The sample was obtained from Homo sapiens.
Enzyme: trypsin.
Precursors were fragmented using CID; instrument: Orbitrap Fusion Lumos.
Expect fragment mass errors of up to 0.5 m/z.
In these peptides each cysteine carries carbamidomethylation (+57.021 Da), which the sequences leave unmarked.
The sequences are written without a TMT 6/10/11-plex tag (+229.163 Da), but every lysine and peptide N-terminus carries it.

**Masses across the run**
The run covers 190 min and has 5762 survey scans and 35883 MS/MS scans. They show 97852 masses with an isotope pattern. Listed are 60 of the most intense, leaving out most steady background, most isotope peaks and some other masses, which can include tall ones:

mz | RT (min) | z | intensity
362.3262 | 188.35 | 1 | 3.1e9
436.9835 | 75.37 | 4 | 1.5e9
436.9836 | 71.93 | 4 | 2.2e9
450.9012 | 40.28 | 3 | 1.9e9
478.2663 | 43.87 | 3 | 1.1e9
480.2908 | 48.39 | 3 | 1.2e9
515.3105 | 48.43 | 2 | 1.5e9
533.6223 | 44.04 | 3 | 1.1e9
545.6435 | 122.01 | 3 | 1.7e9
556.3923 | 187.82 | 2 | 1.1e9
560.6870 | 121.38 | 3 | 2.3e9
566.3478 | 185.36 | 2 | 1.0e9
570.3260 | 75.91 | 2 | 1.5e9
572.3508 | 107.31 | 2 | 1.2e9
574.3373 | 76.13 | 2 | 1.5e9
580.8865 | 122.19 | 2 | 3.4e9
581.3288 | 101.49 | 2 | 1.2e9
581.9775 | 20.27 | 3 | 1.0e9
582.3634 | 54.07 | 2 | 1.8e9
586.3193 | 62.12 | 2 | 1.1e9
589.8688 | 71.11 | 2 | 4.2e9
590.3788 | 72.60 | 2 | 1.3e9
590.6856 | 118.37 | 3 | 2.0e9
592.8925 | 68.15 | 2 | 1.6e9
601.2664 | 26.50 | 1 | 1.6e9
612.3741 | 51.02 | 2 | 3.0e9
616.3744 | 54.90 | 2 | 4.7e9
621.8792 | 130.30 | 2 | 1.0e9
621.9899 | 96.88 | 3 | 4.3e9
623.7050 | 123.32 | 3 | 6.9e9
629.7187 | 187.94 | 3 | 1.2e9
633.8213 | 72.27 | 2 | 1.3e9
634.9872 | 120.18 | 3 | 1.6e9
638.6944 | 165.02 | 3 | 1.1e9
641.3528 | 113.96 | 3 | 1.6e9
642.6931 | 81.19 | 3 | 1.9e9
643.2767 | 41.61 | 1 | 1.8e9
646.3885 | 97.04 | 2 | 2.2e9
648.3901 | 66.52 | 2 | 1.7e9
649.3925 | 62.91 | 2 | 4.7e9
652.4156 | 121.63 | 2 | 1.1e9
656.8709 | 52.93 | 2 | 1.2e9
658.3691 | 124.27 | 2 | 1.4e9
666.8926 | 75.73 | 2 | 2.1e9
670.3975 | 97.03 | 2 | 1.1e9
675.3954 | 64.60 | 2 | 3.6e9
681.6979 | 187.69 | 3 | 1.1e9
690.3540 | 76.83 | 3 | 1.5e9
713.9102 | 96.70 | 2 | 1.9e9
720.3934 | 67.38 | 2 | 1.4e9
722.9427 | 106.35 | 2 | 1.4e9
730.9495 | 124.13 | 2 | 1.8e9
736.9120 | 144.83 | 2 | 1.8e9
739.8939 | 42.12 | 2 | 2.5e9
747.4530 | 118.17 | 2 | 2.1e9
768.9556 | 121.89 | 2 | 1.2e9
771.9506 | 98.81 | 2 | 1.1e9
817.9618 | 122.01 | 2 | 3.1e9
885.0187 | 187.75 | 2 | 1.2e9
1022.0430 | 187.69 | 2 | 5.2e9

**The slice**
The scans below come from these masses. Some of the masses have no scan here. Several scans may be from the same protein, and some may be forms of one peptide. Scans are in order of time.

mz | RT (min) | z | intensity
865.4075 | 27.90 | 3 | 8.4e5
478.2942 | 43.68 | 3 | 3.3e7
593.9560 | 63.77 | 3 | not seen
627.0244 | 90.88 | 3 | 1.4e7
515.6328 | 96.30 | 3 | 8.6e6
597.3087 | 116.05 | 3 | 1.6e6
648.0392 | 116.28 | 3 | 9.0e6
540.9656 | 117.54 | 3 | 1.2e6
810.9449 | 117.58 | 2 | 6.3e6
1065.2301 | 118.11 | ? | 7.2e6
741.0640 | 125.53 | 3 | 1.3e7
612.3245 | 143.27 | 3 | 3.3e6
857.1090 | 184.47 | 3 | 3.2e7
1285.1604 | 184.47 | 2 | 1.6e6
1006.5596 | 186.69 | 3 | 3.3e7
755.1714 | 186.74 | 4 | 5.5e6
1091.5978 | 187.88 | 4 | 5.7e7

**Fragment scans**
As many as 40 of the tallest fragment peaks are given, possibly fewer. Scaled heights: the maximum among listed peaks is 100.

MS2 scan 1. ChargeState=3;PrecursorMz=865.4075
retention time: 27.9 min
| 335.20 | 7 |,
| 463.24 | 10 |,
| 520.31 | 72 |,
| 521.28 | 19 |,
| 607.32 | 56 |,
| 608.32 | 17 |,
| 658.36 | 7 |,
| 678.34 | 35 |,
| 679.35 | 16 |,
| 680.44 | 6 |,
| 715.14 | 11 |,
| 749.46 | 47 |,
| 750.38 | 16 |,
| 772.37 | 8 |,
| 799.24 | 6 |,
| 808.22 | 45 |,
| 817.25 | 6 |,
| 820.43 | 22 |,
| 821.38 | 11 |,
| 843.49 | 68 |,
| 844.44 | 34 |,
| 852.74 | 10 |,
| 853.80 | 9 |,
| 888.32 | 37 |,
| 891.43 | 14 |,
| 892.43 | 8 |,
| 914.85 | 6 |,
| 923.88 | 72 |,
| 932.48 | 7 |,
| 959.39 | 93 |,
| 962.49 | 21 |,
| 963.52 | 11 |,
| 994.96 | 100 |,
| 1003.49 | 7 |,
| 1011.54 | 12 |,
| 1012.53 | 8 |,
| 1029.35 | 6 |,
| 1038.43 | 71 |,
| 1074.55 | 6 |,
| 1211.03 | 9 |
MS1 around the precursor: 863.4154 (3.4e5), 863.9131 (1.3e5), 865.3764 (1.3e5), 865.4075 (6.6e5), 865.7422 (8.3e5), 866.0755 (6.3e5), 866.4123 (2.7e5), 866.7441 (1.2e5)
Candidate sequences:
* ADGGGAGGAPASSSSSSVAAAAASGQCR: 99%
What each peak is: 335.20 = y2; 463.24 = y3; 520.31 = y4; 521.28 = y4 isotope; 607.32 = y5; 608.32 = y5 isotope; 658.36 = b6; 678.34 = y6; 679.35 = y6 isotope; 715.14 = b16-H2O++; 749.46 = y7; 750.38 = y7 isotope; 772.37 = b8; 808.22 = b18-H2O++; 817.25 = b18++; 820.43 = y8; 821.38 = y8 isotope; 843.49 = b9; 844.44 = b9 isotope; 852.74 = b19++; 888.32 = b20++; 891.43 = y9; 892.43 = y9 isotope; 923.88 = b21++; 959.39 = b22++; 962.49 = y10; 963.52 = y10 isotope; 994.96 = b23++; 1011.54 = b11; 1012.53 = b11 isotope; 1038.43 = b24++; 1211.03 = b27++

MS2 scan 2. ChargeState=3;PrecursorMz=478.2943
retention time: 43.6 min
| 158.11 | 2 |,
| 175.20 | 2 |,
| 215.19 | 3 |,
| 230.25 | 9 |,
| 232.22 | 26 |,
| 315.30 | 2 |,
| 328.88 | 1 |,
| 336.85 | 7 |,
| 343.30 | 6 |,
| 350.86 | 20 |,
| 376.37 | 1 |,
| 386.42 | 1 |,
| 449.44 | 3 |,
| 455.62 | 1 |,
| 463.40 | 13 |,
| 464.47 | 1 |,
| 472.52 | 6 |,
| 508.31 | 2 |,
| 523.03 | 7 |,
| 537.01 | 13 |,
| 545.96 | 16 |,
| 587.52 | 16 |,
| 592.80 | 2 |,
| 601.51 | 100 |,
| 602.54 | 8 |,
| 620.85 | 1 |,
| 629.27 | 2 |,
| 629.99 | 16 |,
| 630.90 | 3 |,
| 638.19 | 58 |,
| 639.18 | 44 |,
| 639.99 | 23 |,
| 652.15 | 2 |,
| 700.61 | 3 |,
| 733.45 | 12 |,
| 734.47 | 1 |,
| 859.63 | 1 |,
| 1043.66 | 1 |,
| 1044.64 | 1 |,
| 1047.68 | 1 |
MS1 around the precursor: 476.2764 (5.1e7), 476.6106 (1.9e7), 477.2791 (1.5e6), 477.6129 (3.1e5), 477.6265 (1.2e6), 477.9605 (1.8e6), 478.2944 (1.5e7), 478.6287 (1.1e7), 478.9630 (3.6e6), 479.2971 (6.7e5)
Candidate sequences:
* IKPQFEGR: 99%
What each peak is: 158.11 = y1-NH3; 175.20 = y1; 215.19 = y2-NH3; 232.22 = y2; 315.30 = a1; 350.86 = b2++; 463.40 = b4++; 472.52 = precursor-H2O+++; 508.31 = y4; 537.01 = b5++ or y7-H2O++; 545.96 = y7++; 601.51 = b6++; 629.99 = b7++; 700.61 = b2; 733.45 = y6; 734.47 = y6 isotope

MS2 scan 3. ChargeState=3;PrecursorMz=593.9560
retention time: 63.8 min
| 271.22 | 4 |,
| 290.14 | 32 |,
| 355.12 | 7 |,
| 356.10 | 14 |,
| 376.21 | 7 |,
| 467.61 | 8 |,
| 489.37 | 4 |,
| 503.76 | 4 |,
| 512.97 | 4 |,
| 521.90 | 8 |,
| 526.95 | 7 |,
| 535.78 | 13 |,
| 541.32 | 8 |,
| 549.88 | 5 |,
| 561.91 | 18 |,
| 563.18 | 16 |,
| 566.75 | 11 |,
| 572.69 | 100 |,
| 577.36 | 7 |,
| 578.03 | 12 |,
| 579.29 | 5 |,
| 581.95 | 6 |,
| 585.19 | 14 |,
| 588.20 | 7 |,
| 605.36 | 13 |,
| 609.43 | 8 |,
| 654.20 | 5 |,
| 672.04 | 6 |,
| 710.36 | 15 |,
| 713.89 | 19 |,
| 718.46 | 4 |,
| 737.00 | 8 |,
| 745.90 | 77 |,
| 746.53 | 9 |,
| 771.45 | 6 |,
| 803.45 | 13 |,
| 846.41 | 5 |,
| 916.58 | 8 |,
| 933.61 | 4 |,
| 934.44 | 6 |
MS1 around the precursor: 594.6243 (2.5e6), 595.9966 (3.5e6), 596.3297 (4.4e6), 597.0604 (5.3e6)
Candidate sequences:
* LM(ox)DLQSHFGTDDR: 99%
What each peak is: 290.14 = y2; 356.10 = y6++; 535.78 = b7++; 563.18 = y5; 577.36 = a3; 579.29 = y10-H2O++; 605.36 = b3; 609.43 = b8++; 710.36 = y6; 718.46 = b4; 737.00 = b11-H2O++; 745.90 = b11++; 803.45 = b12++; 846.41 = b5; 933.61 = b6; 934.44 = y8

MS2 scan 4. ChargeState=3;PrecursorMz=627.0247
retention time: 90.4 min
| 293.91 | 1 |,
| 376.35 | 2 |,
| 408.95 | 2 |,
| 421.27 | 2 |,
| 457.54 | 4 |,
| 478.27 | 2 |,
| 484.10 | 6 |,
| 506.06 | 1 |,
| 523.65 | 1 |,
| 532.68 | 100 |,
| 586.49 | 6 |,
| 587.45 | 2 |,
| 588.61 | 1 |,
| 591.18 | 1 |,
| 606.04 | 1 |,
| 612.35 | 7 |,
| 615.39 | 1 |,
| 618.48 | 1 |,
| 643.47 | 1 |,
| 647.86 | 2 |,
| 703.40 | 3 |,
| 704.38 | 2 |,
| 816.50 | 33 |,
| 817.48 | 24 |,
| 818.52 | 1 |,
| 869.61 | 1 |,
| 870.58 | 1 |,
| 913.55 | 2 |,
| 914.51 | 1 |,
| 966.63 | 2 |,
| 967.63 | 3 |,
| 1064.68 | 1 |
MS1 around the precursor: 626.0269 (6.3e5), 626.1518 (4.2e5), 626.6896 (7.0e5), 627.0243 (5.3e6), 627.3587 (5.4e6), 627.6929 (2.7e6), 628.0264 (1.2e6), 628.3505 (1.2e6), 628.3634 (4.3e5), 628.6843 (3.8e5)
Candidate sequences:
* DTQELPPPEGPLK: 99%
What each peak is: 408.95 = b5++; 457.54 = b6++; 484.10 = y7++; 532.68 = y8++; 586.49 = y3; 587.45 = y3 isotope; 703.40 = b4; 816.50 = b5; 869.61 = y6; 913.55 = b6; 914.51 = b6 isotope; 966.63 = y7

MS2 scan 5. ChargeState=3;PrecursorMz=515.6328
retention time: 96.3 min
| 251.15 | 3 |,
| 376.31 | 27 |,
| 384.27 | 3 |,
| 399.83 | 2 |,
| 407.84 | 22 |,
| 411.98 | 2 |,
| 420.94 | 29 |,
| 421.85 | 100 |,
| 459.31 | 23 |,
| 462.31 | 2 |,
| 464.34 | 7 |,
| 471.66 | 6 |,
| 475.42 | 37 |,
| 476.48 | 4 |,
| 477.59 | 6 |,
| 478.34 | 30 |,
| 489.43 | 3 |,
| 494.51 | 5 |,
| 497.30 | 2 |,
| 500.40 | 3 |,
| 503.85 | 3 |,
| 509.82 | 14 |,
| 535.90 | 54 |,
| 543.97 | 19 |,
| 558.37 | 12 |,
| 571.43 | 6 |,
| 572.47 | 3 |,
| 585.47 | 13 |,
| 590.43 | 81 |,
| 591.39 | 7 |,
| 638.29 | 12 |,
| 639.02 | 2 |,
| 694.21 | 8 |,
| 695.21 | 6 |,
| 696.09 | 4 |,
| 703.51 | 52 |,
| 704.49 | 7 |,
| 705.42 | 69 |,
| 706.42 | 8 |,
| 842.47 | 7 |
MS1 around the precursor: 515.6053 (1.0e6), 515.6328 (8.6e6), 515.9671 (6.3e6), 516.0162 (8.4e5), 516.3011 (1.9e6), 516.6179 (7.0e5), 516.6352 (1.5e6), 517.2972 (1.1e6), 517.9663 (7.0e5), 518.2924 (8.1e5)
Candidate sequences:
* NDVFHLDVK: 99%
What each peak is: 376.31 = y1; 420.94 = y5++; 421.85 = b5++; 459.31 = b2; 475.42 = y2; 476.48 = y2 isotope; 478.34 = b6++; 494.51 = y6++; 509.82 = precursor-H2O+++; 535.90 = b7++; 543.97 = y7++; 558.37 = b3; 585.47 = b8++; 590.43 = y3; 591.39 = y3 isotope; 703.51 = y4; 704.49 = y4 isotope; 705.42 = b4; 706.42 = b4 isotope; 842.47 = b5

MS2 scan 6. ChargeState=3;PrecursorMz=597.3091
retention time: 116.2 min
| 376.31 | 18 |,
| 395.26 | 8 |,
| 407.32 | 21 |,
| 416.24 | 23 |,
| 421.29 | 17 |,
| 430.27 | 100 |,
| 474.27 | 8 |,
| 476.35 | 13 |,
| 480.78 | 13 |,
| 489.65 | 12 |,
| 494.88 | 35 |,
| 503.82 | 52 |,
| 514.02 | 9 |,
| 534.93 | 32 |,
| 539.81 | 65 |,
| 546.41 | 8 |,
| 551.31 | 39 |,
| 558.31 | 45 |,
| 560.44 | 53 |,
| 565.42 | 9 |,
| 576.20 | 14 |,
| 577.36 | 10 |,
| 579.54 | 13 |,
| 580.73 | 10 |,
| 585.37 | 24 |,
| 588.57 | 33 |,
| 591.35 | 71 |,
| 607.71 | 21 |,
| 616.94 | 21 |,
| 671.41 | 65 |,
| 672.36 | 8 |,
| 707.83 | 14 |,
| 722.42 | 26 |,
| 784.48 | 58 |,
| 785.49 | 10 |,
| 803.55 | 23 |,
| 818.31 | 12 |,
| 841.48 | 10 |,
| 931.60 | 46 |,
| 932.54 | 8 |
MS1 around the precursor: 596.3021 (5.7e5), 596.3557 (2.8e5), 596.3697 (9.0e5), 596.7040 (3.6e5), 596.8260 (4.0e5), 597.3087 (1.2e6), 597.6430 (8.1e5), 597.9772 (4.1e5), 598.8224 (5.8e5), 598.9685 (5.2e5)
Candidate sequences:
* DVYN(deam)HFLLYYGR: 95%
What each peak is: 395.26 = y3; 416.24 = a2; 430.27 = b5++; 494.88 = b6-H2O++; 503.82 = b6++; 534.93 = y8++; 551.31 = b7-H2O++; 558.31 = y4; 560.44 = b7++; 591.35 = precursor-H2O+++; 616.94 = b8++; 671.41 = y5; 672.36 = y5 isotope; 722.42 = b4; 784.48 = y6; 785.49 = y6 isotope; 841.48 = b5-H2O; 931.60 = y7; 932.54 = y7 isotope

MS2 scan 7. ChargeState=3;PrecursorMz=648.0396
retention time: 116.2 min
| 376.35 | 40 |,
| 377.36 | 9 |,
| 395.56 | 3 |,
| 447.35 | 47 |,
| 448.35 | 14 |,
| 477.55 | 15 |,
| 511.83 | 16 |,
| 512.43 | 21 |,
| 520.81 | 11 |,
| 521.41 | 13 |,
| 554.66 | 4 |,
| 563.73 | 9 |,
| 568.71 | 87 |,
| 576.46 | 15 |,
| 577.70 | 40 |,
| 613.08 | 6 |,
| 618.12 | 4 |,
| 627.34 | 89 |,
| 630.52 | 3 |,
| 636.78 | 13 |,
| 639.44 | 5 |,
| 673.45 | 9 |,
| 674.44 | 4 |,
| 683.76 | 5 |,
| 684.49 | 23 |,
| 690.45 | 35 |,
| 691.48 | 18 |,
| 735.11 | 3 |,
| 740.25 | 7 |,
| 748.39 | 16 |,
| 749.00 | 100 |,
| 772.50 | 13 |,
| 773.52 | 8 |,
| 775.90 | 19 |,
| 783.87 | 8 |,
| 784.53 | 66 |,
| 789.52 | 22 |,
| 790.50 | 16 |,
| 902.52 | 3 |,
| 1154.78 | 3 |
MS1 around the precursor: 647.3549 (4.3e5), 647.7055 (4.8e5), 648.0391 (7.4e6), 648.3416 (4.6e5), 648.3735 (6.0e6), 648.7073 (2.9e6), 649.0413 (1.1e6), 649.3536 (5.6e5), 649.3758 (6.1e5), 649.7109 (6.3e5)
Candidate sequences:
* HSVASLESIVNEAK: 99%
What each peak is: 376.35 = y1; 377.36 = y1 isotope; 395.56 = y5++; 447.35 = y2; 448.35 = y2 isotope; 477.55 = b7++; 511.83 = b8-H2O++; 520.81 = b8++; 576.46 = y3; 577.70 = b9++; 618.12 = b10-H2O++; 627.34 = b10++; 673.45 = y4-NH3; 674.44 = y4-NH3 isotope; 690.45 = y4; 691.48 = y4 isotope; 748.39 = b12++; 772.50 = y5-NH3; 773.52 = y5-NH3 isotope; 783.87 = b13++; 789.52 = y5; 902.52 = y6

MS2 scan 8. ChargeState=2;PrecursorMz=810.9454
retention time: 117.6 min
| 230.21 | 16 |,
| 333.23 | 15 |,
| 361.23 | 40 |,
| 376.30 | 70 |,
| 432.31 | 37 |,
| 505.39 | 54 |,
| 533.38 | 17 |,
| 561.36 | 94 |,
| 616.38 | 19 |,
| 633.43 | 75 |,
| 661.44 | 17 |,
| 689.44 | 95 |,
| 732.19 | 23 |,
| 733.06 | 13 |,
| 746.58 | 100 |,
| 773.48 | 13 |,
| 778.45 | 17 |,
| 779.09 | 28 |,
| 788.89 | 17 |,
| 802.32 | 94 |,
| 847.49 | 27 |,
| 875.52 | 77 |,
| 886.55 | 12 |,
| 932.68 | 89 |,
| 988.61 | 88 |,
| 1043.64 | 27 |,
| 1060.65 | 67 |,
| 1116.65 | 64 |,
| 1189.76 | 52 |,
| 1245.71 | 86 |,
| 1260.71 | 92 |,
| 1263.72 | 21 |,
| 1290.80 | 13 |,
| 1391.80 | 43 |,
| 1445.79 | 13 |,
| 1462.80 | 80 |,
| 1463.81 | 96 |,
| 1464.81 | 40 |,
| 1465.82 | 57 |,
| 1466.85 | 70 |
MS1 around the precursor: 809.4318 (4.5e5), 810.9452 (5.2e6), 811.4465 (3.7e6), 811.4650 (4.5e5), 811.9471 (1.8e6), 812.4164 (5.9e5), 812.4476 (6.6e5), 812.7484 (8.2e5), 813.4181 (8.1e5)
Candidate sequences:
* MAEQWLQEK: 99%
What each peak is: 333.23 = a1; 361.23 = b1; 376.30 = y1; 432.31 = b2; 505.39 = y2; 533.38 = a3; 561.36 = b3; 616.38 = y3-NH3; 633.43 = y3; 661.44 = a4; 689.44 = b4; 746.58 = y4; 802.32 = precursor-H2O++; 847.49 = a5; 875.52 = b5; 932.68 = y5; 988.61 = b6; 1043.64 = y6-NH3; 1060.65 = y6; 1116.65 = b7; 1189.76 = y7; 1245.71 = b8; 1260.71 = y8

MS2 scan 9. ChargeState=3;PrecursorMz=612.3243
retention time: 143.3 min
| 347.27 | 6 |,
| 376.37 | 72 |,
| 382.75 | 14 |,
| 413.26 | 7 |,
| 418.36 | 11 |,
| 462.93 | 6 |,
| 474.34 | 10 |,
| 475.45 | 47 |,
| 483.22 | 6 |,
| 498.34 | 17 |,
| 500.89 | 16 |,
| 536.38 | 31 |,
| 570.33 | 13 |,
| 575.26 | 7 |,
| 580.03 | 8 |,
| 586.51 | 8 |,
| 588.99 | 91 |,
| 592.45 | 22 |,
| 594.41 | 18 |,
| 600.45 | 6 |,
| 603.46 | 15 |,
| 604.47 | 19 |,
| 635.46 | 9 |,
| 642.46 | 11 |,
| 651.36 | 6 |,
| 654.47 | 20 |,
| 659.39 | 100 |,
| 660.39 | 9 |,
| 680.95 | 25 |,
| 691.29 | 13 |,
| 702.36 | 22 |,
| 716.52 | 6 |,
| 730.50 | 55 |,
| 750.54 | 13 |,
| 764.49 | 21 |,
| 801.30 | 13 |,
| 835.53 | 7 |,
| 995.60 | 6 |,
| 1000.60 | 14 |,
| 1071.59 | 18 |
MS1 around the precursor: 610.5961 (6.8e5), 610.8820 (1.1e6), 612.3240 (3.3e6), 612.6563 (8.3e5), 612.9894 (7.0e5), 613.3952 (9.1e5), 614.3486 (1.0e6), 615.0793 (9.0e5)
Candidate sequences:
* DWQPPFACEVK: 99%
What each peak is: 376.37 = y1; 382.75 = y4++; 418.36 = y5++ or b5-H2O++; 475.45 = y2; 500.89 = b6++; 536.38 = b7++; 580.03 = y8-H2O++; 586.51 = y3-H2O; 588.99 = y8++; 604.47 = y3; 642.46 = b3-NH3; 659.39 = b3; 660.39 = b3 isotope; 680.95 = b9++; 730.50 = b10++; 764.49 = y4; 1000.60 = b6; 1071.59 = b7

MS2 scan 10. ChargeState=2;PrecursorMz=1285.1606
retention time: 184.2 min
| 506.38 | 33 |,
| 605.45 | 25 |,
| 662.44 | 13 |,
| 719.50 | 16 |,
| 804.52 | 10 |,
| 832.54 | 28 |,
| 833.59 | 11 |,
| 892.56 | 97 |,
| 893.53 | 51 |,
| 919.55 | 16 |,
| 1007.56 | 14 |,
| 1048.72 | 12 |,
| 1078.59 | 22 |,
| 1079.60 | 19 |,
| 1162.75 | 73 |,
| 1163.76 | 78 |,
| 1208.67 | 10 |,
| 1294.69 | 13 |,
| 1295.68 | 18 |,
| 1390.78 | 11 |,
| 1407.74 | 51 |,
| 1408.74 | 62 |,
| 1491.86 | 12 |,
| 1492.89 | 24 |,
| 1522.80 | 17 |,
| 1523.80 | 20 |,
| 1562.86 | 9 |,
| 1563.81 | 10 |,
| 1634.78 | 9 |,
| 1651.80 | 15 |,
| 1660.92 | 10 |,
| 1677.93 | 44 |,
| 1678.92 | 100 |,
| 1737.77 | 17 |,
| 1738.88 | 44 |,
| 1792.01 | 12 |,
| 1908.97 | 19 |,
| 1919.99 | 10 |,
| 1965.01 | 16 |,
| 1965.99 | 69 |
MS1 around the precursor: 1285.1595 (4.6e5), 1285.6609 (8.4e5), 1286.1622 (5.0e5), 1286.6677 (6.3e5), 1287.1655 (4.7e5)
Candidate sequences:
* LYVGGLSQDISEADLQNQFSR: 99%
What each peak is: 506.38 = b2; 605.45 = b3; 662.44 = b4; 719.50 = b5; 804.52 = a6; 832.54 = b6; 833.59 = b6 isotope; 892.56 = y7; 893.53 = y7 isotope; 919.55 = b7; 1007.56 = y8; 1078.59 = y9; 1079.60 = y9 isotope; 1162.75 = b9; 1294.69 = y11; 1390.78 = y12-NH3; 1407.74 = y12; 1491.86 = b12; 1522.80 = y13; 1523.80 = y13 isotope; 1562.86 = b13; 1563.81 = b13 isotope; 1660.92 = b14-NH3; 1677.93 = b14; 1737.77 = y15; 1965.01 = y18

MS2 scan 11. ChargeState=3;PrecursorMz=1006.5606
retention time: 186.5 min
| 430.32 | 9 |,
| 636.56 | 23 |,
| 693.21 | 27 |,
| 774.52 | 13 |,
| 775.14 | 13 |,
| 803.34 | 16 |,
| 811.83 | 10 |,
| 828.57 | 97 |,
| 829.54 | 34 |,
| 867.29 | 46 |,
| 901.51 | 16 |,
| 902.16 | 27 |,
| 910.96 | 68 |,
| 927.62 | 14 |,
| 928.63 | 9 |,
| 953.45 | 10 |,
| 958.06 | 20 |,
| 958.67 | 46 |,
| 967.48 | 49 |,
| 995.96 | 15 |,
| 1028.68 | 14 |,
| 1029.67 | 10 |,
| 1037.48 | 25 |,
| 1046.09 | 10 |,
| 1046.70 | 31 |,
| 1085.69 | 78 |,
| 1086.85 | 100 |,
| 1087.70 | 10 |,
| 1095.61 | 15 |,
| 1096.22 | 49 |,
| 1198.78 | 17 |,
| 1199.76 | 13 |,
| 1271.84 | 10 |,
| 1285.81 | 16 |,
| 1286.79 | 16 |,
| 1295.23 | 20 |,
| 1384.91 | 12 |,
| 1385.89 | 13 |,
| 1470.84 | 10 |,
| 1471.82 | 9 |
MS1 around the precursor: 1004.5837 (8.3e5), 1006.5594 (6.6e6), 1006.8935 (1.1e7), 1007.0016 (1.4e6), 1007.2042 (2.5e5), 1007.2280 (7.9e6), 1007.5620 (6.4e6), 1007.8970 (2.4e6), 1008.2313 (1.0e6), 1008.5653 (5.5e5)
Candidate sequences:
* YGIRPENVIIYGQSIGTVPSVDLAAR: 90%
What each peak is: 430.32 = y4; 636.56 = b9++; 693.21 = b10++; 774.52 = b11++; 803.34 = b12++; 828.57 = y8; 829.54 = y8 isotope; 867.29 = b13++; 910.96 = b14++; 927.62 = y9; 958.06 = b15-H2O++; 967.48 = b15++; 995.96 = b16++; 1028.68 = y10; 1029.67 = y10 isotope; 1037.48 = y20++ or b17-H2O++; 1046.09 = b17++; 1085.69 = y11; 1086.85 = b18-H2O++; 1095.61 = b18++; 1198.78 = y12; 1199.76 = y12 isotope; 1271.84 = b9; 1285.81 = y13; 1384.91 = b10; 1385.89 = b10 isotope; 1470.84 = y15; 1471.82 = y15 isotope

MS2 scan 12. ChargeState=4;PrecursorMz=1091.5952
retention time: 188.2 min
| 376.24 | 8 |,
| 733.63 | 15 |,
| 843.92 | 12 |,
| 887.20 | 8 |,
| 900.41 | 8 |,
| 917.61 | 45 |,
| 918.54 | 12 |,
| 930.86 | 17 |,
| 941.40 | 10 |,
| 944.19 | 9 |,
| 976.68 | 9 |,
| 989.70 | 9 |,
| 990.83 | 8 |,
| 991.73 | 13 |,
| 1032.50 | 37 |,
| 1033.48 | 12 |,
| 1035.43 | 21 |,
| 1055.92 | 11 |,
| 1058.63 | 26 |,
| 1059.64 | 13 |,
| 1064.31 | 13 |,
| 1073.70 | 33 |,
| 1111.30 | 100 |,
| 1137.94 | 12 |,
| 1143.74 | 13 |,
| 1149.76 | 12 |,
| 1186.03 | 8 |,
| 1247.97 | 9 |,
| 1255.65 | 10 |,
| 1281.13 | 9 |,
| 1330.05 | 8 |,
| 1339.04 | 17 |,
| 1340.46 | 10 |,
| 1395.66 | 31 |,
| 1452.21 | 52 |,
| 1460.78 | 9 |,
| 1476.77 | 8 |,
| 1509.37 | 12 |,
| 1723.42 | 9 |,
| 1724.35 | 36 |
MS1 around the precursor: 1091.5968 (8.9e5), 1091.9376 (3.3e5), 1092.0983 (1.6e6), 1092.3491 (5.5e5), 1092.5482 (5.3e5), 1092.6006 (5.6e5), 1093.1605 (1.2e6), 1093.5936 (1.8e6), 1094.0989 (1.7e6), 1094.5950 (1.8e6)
Candidate sequences:
* SLGN(deam)VIDPLDVIYGISLQGLHNQLLNSNLDPSEVEK: 45%
* SLGNVIDPLDVIYGISLQ(deam)GLHNQLLNSNLDPSEVEK: 10%
* SLGNVIDPLDVIYGISLQGLHNQLLNSNLDPSEVEK isolated at M+1: 10%
What each peak is for the first candidate: 376.24 = y1; 733.63 = y4; 843.92 = y13++ or b14++; 900.41 = y6-NH3 or b15++; 917.61 = y6; 918.54 = y6 isotope; 944.19 = b16++; 1032.50 = y7; 1033.48 = y7 isotope; 1055.92 = b18-H2O++; 1149.76 = b20++; 1339.04 = y22++ or b23++; 1395.66 = b24++; 1452.21 = b25++; 1460.78 = y11; 1509.37 = b26++; 1724.35 = b30++

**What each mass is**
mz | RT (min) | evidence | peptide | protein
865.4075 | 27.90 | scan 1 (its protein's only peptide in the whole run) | ADGGGAGGAPASSSSSSVAAAAASGQCR | HOXD13 (rests on one peptide)
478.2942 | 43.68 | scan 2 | IKPQFEGR | NOL8
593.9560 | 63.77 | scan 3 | LM(ox)DLQSHFGTDDR | NOL8
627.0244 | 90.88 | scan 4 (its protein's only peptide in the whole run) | DTQELPPPEGPLK | RNF25 (rests on one peptide)
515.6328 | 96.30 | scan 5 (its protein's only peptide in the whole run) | NDVFHLDVK | ZBTB49 (rests on one peptide)
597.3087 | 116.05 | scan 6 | DVYN(deam)HFLLYYGR | SUPT6H
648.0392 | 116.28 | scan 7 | HSVASLESIVNEAK | KDM5A
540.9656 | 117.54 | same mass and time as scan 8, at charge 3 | MAEQWLQEK | SUPT6H
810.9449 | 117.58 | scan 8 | MAEQWLQEK | SUPT6H
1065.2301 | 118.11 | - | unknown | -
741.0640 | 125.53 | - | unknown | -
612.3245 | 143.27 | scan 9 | DWQPPFACEVK | KDM5A
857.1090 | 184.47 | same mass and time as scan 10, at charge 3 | LYVGGLSQDISEADLQNQFSR | NOL8
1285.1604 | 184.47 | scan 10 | LYVGGLSQDISEADLQNQFSR | NOL8
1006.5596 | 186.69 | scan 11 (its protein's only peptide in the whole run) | YGIRPENVIIYGQSIGTVPSVDLAAR | ABHD17B (rests on one peptide)
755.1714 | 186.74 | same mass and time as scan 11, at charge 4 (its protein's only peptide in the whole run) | YGIRPENVIIYGQSIGTVPSVDLAAR | ABHD17B (rests on one peptide)
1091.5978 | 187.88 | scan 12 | SLGN(deam)VIDPLDVIYGISLQGLHNQLLNSNLDPSEVEK (only a guess) | VARS1, if the peptide is right

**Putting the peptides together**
- Scans 2, 3 and 10: 3 peptides of Nucleolar protein 8 (NOL8, Q76FK4). These scans cover residues 10-30, 854-861 and 866-878 of its 1167 residues.
- Scans 6 and 8: 2 peptides of Transcription elongation factor SPT6 (SUPT6H, Q7KZ85). These scans cover residues 462-473 and 1677-1685 of its 1726 residues.
- Scans 7 and 9: 2 peptides of Lysine-specific demethylase 5A (KDM5A, P29375). These scans cover residues 56-66 and 969-982 of its 1690 residues.